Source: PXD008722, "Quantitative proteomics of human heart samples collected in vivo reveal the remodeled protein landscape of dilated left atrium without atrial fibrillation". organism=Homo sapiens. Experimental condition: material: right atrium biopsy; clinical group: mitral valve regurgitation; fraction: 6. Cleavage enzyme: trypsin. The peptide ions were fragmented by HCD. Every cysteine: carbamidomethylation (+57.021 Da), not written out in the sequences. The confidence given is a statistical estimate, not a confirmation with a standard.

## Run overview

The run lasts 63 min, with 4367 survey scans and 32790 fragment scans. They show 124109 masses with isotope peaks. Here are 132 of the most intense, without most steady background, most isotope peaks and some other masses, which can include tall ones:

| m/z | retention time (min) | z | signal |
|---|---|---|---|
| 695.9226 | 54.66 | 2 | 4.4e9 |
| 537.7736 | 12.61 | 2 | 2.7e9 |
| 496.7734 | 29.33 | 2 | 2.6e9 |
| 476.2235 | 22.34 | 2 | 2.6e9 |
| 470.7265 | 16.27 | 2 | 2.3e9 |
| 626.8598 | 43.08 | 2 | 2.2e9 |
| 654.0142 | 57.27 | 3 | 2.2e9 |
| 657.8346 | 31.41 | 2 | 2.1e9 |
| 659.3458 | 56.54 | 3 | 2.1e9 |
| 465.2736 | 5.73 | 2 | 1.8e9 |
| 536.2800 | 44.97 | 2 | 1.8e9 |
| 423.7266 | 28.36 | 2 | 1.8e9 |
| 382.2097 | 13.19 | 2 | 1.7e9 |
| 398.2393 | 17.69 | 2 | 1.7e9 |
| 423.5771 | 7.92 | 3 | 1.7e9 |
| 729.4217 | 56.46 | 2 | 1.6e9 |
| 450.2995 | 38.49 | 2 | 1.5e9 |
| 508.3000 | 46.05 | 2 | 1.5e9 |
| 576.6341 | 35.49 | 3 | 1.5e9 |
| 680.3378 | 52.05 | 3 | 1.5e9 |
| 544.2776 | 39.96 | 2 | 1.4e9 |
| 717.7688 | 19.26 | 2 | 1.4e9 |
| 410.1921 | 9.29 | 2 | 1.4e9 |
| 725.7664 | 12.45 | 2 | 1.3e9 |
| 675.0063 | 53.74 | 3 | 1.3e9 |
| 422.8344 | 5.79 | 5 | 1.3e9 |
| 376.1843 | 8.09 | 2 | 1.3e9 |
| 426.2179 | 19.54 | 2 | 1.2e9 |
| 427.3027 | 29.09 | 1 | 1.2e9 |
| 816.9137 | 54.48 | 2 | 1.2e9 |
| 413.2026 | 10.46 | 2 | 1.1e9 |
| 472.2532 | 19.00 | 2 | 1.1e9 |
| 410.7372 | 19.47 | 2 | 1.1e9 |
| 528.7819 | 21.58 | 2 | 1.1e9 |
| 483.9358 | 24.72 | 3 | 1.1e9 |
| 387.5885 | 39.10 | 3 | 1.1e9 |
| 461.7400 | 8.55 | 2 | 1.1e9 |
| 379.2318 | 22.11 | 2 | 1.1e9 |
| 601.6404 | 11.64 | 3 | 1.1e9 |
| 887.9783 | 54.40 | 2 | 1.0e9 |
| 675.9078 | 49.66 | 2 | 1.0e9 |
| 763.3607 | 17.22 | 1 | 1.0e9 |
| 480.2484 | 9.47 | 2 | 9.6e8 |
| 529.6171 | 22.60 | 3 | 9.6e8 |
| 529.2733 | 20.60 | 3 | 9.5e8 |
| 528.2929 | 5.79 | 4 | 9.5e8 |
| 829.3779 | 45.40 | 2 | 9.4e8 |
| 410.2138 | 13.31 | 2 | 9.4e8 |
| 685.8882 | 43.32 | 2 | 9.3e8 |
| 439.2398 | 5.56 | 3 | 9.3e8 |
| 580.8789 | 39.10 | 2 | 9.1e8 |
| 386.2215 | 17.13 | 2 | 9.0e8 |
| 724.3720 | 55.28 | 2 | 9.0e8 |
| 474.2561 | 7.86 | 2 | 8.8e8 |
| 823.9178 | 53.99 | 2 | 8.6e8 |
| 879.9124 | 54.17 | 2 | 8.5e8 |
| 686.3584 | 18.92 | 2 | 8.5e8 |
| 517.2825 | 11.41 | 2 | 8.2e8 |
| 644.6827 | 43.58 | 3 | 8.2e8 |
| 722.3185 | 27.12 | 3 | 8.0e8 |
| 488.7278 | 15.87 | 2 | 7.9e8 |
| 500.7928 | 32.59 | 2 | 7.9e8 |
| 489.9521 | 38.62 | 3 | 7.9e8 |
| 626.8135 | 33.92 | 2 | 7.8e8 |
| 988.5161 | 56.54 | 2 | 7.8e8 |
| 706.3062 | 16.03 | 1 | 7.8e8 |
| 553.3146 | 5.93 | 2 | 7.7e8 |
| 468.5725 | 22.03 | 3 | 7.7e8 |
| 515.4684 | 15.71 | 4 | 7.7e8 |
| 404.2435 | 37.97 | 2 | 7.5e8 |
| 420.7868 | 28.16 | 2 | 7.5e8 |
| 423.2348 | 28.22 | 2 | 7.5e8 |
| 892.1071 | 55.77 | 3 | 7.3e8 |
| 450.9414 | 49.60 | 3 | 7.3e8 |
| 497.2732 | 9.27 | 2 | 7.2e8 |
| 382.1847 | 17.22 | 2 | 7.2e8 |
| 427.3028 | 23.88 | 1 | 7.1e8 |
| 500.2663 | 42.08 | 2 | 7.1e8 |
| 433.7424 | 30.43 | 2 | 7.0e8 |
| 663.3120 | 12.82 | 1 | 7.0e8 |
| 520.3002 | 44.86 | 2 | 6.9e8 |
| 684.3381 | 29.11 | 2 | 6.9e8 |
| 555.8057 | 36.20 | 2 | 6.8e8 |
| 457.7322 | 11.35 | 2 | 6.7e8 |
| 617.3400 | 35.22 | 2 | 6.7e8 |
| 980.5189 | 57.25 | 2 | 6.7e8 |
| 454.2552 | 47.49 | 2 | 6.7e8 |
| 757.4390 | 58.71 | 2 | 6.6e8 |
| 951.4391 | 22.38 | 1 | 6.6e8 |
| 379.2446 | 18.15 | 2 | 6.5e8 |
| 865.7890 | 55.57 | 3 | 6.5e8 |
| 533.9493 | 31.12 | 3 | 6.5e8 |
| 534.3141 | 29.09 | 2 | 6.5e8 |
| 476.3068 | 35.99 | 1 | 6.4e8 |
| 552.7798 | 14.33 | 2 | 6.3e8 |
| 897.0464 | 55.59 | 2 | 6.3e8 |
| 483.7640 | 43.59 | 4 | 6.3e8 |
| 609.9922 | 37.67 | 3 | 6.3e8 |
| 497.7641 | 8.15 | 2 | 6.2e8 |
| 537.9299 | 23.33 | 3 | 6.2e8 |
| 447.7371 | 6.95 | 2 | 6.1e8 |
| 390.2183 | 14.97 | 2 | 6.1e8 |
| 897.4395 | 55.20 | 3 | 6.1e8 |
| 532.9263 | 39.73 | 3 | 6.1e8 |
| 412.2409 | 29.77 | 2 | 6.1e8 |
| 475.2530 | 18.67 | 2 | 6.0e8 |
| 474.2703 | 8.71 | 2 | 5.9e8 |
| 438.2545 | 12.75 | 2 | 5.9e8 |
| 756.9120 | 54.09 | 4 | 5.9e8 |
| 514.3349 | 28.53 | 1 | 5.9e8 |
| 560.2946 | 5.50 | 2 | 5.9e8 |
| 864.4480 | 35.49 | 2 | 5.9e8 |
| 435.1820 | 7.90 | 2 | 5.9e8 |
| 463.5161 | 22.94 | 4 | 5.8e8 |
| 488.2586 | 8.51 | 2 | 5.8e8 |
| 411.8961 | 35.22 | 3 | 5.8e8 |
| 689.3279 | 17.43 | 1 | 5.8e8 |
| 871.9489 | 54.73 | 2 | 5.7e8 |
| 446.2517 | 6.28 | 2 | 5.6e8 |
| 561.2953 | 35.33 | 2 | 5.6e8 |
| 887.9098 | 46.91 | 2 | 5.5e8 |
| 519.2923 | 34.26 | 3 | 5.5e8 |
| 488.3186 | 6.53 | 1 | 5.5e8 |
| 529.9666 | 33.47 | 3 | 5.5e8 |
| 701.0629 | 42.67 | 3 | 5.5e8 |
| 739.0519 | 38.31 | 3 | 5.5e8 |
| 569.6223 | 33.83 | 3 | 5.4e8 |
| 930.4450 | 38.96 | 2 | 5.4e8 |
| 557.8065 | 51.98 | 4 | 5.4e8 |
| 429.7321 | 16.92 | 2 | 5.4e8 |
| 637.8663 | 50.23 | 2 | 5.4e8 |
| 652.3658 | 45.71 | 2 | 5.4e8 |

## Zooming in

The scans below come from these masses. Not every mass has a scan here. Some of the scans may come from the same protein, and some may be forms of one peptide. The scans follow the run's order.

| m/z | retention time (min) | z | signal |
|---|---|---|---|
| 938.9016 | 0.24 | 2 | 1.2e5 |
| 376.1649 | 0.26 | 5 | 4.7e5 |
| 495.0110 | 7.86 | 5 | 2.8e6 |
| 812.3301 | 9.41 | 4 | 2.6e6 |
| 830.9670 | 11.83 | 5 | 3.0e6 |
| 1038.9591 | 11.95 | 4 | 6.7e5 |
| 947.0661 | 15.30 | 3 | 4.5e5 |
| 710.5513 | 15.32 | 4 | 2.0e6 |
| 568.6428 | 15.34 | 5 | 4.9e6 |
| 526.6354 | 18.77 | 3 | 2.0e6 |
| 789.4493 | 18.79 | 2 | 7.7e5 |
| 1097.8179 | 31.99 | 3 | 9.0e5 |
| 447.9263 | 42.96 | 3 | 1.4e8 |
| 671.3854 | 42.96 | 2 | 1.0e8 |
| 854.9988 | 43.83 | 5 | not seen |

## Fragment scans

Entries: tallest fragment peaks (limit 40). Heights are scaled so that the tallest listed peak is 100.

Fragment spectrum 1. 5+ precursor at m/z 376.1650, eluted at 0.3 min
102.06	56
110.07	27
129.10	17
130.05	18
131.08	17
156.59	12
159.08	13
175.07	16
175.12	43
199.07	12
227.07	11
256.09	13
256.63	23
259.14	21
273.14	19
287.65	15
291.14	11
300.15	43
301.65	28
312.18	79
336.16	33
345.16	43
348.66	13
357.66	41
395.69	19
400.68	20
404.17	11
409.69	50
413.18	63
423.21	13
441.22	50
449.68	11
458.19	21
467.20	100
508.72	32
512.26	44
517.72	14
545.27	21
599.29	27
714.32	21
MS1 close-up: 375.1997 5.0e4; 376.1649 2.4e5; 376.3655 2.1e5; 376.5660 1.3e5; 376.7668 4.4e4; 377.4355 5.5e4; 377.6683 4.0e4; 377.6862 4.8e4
Possible peptides:
#1 GHRGHGSEDTEDSAEHR (99%)
Protein: Sarcoplasmic reticulum histidine-rich calcium-binding protein (HRC, P23327)
Ion assignments: 102.06 [Imm-E], 110.07 [Imm-H], 131.08 [SA-CO internal], 156.59 [y2^2], 159.08 [SA internal], 175.12 [y1], 256.63 [y4^2], 273.14 [b5^2], 291.14 [y5-H2O^2], 300.15 [y5^2], 301.65 [b6^2], 312.18 [y2], 336.16 [b7-H2O^2], 345.16 [b7^2], 348.66 [y6-H2O^2], 357.66 [y6^2], 400.68 [b8-H2O^2], 409.69 [b8^2], 413.18 [y7-H2O^2], 423.21 [y3-H2O], 441.22 [y3], 458.19 [b9-H2O^2], 467.20 [b9^2], 508.72 [b10-H2O^2], 512.26 [y4], 517.72 [b10^2], 545.27 [b5], 599.29 [y5], 714.32 [y6]

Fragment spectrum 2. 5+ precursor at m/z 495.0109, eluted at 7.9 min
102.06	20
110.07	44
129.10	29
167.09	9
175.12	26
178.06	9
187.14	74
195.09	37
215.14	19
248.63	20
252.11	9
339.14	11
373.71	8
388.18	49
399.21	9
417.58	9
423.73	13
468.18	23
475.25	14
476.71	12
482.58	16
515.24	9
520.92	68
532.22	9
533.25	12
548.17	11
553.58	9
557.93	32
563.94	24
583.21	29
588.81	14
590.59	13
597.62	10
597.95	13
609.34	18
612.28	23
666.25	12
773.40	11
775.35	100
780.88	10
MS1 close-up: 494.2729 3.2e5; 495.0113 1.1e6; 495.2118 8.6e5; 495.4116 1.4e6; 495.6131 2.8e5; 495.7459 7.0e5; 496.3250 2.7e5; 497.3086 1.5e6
Possible peptides:
#1 GHGSEDTEDS[Phospho]AEHRHHLPSHR (95%)
Protein: Sarcoplasmic reticulum histidine-rich calcium-binding protein (HRC, P23327)
Ion assignments: 102.06 [Imm-E], 110.07 [Imm-H], 167.09 [a2], 175.12 [y1], 195.09 [b2], 248.63 [y4^2], 252.11 [b3], 339.14 [b4], 373.71 [y6^2], 399.21 [y3], 468.18 [b5], 515.24 [y12^3], 548.17 [b10^2], 553.58 [y13^3], 583.21 [b6], 588.81 [y9^2], 609.34 [y5], 666.25 [b7-H2O], 780.88 [y13-H3PO4^2]

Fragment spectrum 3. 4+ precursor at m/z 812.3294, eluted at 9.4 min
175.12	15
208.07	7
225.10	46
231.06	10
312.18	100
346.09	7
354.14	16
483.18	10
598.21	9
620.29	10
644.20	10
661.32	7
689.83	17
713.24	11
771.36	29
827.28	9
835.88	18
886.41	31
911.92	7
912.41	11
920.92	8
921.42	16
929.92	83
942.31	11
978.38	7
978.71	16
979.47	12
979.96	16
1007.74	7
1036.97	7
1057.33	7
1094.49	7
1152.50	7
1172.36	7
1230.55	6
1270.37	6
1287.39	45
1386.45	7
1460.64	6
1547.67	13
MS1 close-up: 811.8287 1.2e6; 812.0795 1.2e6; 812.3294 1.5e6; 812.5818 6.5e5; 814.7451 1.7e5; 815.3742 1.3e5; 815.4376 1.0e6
Possible peptides:
#1 SHEEDDNDDDDVSTEYGHQAHRHQDHR at M+2 (99%)
Protein: Sarcoplasmic reticulum histidine-rich calcium-binding protein (HRC, P23327)
Ion assignments: 175.12 [y1], 225.10 [b2], 231.06 [DD internal], 312.18 [y2], 346.09 [DDD internal], 354.14 [b3], 483.18 [b4], 598.21 [b5], 620.29 [y15^3], 644.20 [b11^2], 661.32 [y10^2], 689.83 [y11^2], 713.24 [b6], 771.36 [y12^2], 827.28 [b7], 835.88 [y13^2], 886.41 [y14^2], 920.92 [y15-H2O^2], 921.42 [y15-NH3^2], 929.92 [y15^2], 942.31 [b8], 978.38 [b25^3], 978.71 [b25^3 13C], 1036.97 [y17^2], 1057.33 [b9], 1094.49 [y18^2], 1172.36 [b10], 1270.37 [b11-NH3], 1287.39 [b11], 1386.45 [b12]

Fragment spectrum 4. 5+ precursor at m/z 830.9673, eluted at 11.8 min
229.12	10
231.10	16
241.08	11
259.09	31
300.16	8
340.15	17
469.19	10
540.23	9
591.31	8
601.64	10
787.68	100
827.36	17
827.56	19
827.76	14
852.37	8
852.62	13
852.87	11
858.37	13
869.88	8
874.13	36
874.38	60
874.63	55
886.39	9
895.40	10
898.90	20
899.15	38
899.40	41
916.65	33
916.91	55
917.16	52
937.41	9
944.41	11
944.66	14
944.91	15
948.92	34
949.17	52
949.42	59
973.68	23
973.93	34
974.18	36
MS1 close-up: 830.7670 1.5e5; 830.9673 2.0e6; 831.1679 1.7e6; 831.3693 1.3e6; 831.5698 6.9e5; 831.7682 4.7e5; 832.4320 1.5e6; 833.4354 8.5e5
Possible peptides:
#1 EEVEAVSGEHHHHVPDHRHQGHRDEEEDEDVSTER at M+1 (60%)
#2 anything else (40%)
Protein: Sarcoplasmic reticulum histidine-rich calcium-binding protein (HRC, P23327), if the peptide is right
Ion assignments: 231.10 [a2], 241.08 [b2-H2O], 259.09 [b2], 300.16 [VEA internal], 340.15 [b3-H2O], 469.19 [b4-H2O], 540.23 [y9^2], 591.31 [y5], 787.68 [y19^3], 827.36 [precursor-NH3^5], 827.56 [precursor-NH3^5 13C], 827.76 [precursor-NH3^5 13C2], 858.37 [y21^3], 886.39 [b16-H2O^2], 895.40 [b16^2]

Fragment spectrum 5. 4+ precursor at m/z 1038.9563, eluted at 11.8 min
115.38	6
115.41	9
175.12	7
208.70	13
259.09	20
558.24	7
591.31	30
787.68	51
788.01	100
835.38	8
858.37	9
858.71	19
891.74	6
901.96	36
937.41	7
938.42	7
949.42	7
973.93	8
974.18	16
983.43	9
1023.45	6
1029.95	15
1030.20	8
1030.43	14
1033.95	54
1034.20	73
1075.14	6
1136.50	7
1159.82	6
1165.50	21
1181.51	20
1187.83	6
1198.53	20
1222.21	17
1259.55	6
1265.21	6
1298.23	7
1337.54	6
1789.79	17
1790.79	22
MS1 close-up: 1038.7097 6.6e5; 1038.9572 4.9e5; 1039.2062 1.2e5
Possible peptides:
#1 EEVEAVSGEHHHHVPDHRHQGHRDEEEDEDVSTER at M+3 (35%)
#2 EEVEAVSGEHHHHVPDHRHQ[Deamidated]GHRDEEEDEDVSTER at M+2 (25%)
#3 anything else (40%)
A deamidated peptide is hard to tell from a heavier isotope of the unmodified one.
Protein: Sarcoplasmic reticulum histidine-rich calcium-binding protein (HRC, P23327), if the peptide is right
Ion assignments, taking the likeliest candidate: 175.12 [y1], 259.09 [b2], 558.24 [b5], 591.31 [y5], 787.68 [y19^3], 788.01 [y19^3 13C], 835.38 [y7], 858.37 [y21^3], 858.71 [y21^3 13C], 938.42 [b24^3], 1033.95 [precursor-NH3^4], 1034.20 [precursor-NH3^4 13C], 1337.54 [y11], 1789.79 [b16], 1790.79 [b16 13C]

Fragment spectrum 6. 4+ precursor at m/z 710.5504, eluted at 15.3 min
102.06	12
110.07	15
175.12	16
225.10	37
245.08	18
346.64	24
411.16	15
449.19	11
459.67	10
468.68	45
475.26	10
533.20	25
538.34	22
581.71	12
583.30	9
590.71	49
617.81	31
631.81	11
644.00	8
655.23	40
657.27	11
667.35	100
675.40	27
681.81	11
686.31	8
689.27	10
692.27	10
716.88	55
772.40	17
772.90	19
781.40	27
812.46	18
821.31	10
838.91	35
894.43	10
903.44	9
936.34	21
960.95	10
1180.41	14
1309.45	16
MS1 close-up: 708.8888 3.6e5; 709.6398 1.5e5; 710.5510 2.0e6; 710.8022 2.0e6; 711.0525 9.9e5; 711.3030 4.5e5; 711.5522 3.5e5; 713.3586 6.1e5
Possible peptides:
#1 SHSHQDEDEDEVVS[Phospho]SEHHHHILR (90%)
#2 SHSHQDEDEDEVVSS[Phospho]EHHHHILR (5%)
These differ only in where the modification sits.
Protein: Sarcoplasmic reticulum histidine-rich calcium-binding protein (HRC, P23327)
Ion assignments, taking the likeliest candidate: 102.06 [Imm-E], 110.07 [Imm-H], 175.12 [y1], 225.10 [b2], 245.08 [DE internal], 346.64 [b6^2], 411.16 [b7^2], 449.19 [b4], 459.67 [b8-H2O^2], 468.68 [b8^2], 475.26 [y7^2], 533.20 [b9^2], 538.34 [y4], 581.71 [b10-H2O^2], 583.30 [y9^2], 590.71 [b10^2], 617.81 [y10-H3PO4^2], 655.23 [b11^2], 667.35 [y11-H3PO4^2], 675.40 [y5], 692.27 [b6], 716.88 [y12-H3PO4^2], 781.40 [y13-H3PO4^2], 812.46 [y6], 821.31 [b7], 838.91 [y14-H3PO4^2], 903.44 [y15-H3PO4^2], 936.34 [b8], 960.95 [y16-H3PO4^2], 1180.41 [b10], 1309.45 [b11]

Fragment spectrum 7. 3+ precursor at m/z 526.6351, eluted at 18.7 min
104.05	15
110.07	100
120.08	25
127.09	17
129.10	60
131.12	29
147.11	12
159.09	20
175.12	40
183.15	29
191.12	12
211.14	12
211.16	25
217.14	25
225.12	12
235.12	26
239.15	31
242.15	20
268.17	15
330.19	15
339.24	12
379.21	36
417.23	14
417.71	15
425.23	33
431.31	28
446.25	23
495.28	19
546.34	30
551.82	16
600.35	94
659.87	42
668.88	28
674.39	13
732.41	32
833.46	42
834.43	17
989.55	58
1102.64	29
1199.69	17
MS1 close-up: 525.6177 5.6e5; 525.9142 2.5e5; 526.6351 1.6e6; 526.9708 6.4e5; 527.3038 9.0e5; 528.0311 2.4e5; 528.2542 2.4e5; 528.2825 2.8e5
Possible peptides:
#1 LQHPLGVTWDKKR (99%)
Protein: NHL repeat-containing protein 2 (NHLRC2, Q8NBF2)
Ion assignments: 110.07 [Imm-H], 159.09 [Imm-W], 175.12 [y1], 183.15 [PL-CO internal], 211.14 [PL internal], 225.12 [b2-NH3], 235.12 [HP internal], 242.15 [b2], 268.17 [PLG internal], 379.21 [b3], 417.23 [y6^2], 431.31 [y3], 446.25 [y11^3], 495.28 [y8^2], 546.34 [y4], 551.82 [y9^2], 600.35 [y10^2], 659.87 [y11-H2O^2], 668.88 [y11^2], 732.41 [y5], 833.46 [y6], 989.55 [y8], 1102.64 [y9], 1199.69 [y10]

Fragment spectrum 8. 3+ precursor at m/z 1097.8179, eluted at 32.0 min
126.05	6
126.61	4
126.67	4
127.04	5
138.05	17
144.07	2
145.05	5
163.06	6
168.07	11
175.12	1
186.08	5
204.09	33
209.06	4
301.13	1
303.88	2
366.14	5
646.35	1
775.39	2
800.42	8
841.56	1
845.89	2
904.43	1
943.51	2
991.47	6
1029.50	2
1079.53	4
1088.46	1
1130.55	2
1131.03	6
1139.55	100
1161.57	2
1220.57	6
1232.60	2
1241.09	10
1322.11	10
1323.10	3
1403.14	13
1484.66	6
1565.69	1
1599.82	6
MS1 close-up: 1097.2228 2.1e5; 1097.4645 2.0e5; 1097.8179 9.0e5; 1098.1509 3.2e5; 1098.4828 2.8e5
Possible peptides:
#1 NRNNSTGVAGLSEEASAELR with an N-glycan of composition HexNAc2Hex5 (+1216.423 Da); the site is not settled (90%)
Protein: Sarcoplasmic reticulum histidine-rich calcium-binding protein (HRC, P23327)
Ion assignments: 138.05 [HexNAc fragment oxonium], 144.07 [HexNAc fragment oxonium], 168.07 [HexNAc-2H2O oxonium], 175.12 [y1], 186.08 [HexNAc-H2O oxonium], 204.09 [HexNAc oxonium], 366.14 [HexHexNAc oxonium], 646.35 [y6], 775.39 [y7], 904.43 [y8], 991.47 [y9], 1139.55 [Y1^2], 1161.57 [y11], 1232.60 [y12], 1241.09 [Y2^2], 1322.11 [Y3^2], 1403.14 [Y4^2]

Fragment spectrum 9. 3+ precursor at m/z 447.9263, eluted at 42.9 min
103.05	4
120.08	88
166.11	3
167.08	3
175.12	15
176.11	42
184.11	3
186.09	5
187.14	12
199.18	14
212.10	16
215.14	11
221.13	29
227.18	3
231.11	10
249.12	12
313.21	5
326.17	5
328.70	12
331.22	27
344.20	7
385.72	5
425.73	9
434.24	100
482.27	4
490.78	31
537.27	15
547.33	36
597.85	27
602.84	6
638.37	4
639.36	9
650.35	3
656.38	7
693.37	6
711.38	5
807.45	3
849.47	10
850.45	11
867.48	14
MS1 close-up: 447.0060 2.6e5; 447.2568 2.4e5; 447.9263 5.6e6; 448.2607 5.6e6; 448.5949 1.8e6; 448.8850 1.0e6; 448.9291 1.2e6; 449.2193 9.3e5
Possible peptides:
#1 FTIIPNPLDRR (99%)
Protein: Sarcoplasmic reticulum histidine-rich calcium-binding protein (HRC, P23327)
Ion assignments: 120.08 [Imm-F], 166.11 [y2^2], 175.12 [y1], 184.11 [PN-CO internal], 187.14 [TI-CO internal], 199.18 [II-CO internal], 212.10 [PN internal], 215.14 [TI internal], 221.13 [a2], 227.18 [II internal], 231.11 [b2-H2O], 249.12 [b2], 313.21 [y2-H2O], 326.17 [PLD internal], 328.70 [y5^2], 331.22 [y2], 344.20 [b3-H2O], 385.72 [y6^2], 425.73 [y7-NH3^2], 434.24 [y7^2], 482.27 [y8-NH3^2], 490.78 [y8^2], 537.27 [PNPLD internal], 547.33 [y9^2], 597.85 [y10^2], 638.37 [y5-H2O], 639.36 [y5-NH3], 656.38 [y5], 693.37 [PNPLDR internal], 849.47 [y7-H2O], 850.45 [y7-NH3], 867.48 [y7]

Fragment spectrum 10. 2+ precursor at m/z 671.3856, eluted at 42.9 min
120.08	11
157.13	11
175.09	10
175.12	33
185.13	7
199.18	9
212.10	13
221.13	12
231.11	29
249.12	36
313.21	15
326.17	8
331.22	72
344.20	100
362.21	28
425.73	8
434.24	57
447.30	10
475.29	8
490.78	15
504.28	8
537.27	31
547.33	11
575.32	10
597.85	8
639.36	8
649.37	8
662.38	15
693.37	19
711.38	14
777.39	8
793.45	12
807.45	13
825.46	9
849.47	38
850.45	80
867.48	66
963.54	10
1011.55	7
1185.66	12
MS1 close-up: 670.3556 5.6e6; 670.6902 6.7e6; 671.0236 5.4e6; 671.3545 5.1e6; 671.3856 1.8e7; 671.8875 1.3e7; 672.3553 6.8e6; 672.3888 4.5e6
The same neutral mass as scan 9, in a different charge state and at about the same time. Recurring here: scan 9's b2, y1, y2, y7, y7^2, y8^2, y9^2 and y10^2.
Possible peptides:
#1 FTIIPNPLDRR (99%)
Protein: Sarcoplasmic reticulum histidine-rich calcium-binding protein (HRC, P23327)
Ion assignments: 120.08 [Imm-F], 175.12 [y1], 212.10 [PN internal], 221.13 [a2], 231.11 [b2-H2O], 249.12 [b2], 313.21 [y2-H2O], 326.17 [PLD internal], 331.22 [y2], 344.20 [b3-H2O], 362.21 [b3], 425.73 [y7-NH3^2], 434.24 [y7^2], 447.30 [a4], 475.29 [b4], 490.78 [y8^2], 537.27 [PNPLD internal], 547.33 [y9^2], 597.85 [y10^2], 639.36 [y5-NH3], 662.38 [precursor-H2O^2], 693.37 [PNPLDR internal], 849.47 [y7-H2O], 850.45 [y7-NH3], 867.48 [y7], 963.54 [y8-NH3], 1011.55 [b9]

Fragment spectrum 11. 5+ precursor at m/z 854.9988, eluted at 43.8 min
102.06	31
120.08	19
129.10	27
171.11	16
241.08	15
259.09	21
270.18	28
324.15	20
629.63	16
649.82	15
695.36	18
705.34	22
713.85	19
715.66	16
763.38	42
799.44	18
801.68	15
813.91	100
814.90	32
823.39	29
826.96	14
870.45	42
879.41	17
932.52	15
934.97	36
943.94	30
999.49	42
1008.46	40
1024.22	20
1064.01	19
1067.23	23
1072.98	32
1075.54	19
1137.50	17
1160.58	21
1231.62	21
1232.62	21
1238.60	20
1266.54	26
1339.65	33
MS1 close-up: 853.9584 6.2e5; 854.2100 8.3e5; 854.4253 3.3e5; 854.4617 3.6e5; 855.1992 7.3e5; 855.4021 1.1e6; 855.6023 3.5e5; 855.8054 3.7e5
Possible peptides:
#1 WHQGPQHVHHGLVDEEEEEEEITVQFGHYVASHQPR (90%)
Protein: Sarcoplasmic reticulum histidine-rich calcium-binding protein (HRC, P23327)
Ion assignments: 102.06 [Imm-E], 120.08 [Imm-F], 171.11 [GL internal], 241.08 [EE-H2O internal], 259.09 [EE internal], 270.18 [GLV internal], 324.15 [b2], 629.63 [b16^3], 649.82 [y11^2], 695.36 [y6], 705.34 [y12-NH3^2], 713.85 [y12^2], 715.66 [b18^3], 763.38 [y13^2], 801.68 [b20^3], 813.91 [y14^2], 814.90 [b14^2], 870.45 [y15^2], 879.41 [b15^2], 934.97 [y16^2], 943.94 [b16^2], 999.49 [y17^2], 1008.46 [b17^2], 1064.01 [y18^2], 1072.98 [b18^2], 1137.50 [b19^2], 1266.54 [b21^2]

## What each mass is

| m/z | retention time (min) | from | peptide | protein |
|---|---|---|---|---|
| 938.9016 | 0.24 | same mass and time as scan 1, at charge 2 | GHRGHGSEDTEDSAEHR | HRC |
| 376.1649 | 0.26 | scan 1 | GHRGHGSEDTEDSAEHR | HRC |
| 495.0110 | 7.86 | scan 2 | GHGSEDTEDS[Phospho]AEHRHHLPSHR | HRC |
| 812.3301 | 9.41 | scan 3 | SHEEDDNDDDDVSTEYGHQAHRHQDHR at M+2 | HRC |
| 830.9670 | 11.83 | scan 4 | EEVEAVSGEHHHHVPDHRHQGHRDEEEDEDVSTER at M+1 (uncertain) | HRC, if the peptide is right |
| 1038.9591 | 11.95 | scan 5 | EEVEAVSGEHHHHVPDHRHQGHRDEEEDEDVSTER at M+3 (only a guess) | HRC, if the peptide is right |
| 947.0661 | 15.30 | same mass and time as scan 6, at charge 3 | SHSHQDEDEDEVVS[Phospho]SEHHHHILR (site uncertain) | HRC |
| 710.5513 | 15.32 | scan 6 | SHSHQDEDEDEVVS[Phospho]SEHHHHILR (site uncertain) | HRC |
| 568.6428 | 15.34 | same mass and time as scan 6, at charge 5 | SHSHQDEDEDEVVS[Phospho]SEHHHHILR (site uncertain) | HRC |
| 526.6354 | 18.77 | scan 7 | LQHPLGVTWDKKR | NHLRC2 |
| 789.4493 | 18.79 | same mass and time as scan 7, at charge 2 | LQHPLGVTWDKKR | NHLRC2 |
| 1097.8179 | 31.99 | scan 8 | NRNNSTGVAGLSEEASAELR plus an N-glycan of composition HexNAc2Hex5 (+1216.423 Da), site not determined | HRC |
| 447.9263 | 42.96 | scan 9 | FTIIPNPLDRR | HRC |
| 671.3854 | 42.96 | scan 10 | FTIIPNPLDRR | HRC |
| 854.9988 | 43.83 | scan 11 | WHQGPQHVHHGLVDEEEEEEEITVQFGHYVASHQPR | HRC |

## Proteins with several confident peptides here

- Scans 1, 2, 3, 6, 8, 9, 10 and 11: 7 peptides of Sarcoplasmic reticulum histidine-rich calcium-binding protein (HRC, P23327). These scans cover residues 39-58, 133-179, 299-325, 362-397 and 584-594 of its 699 residues. Scans 4 and 5 may belong here too.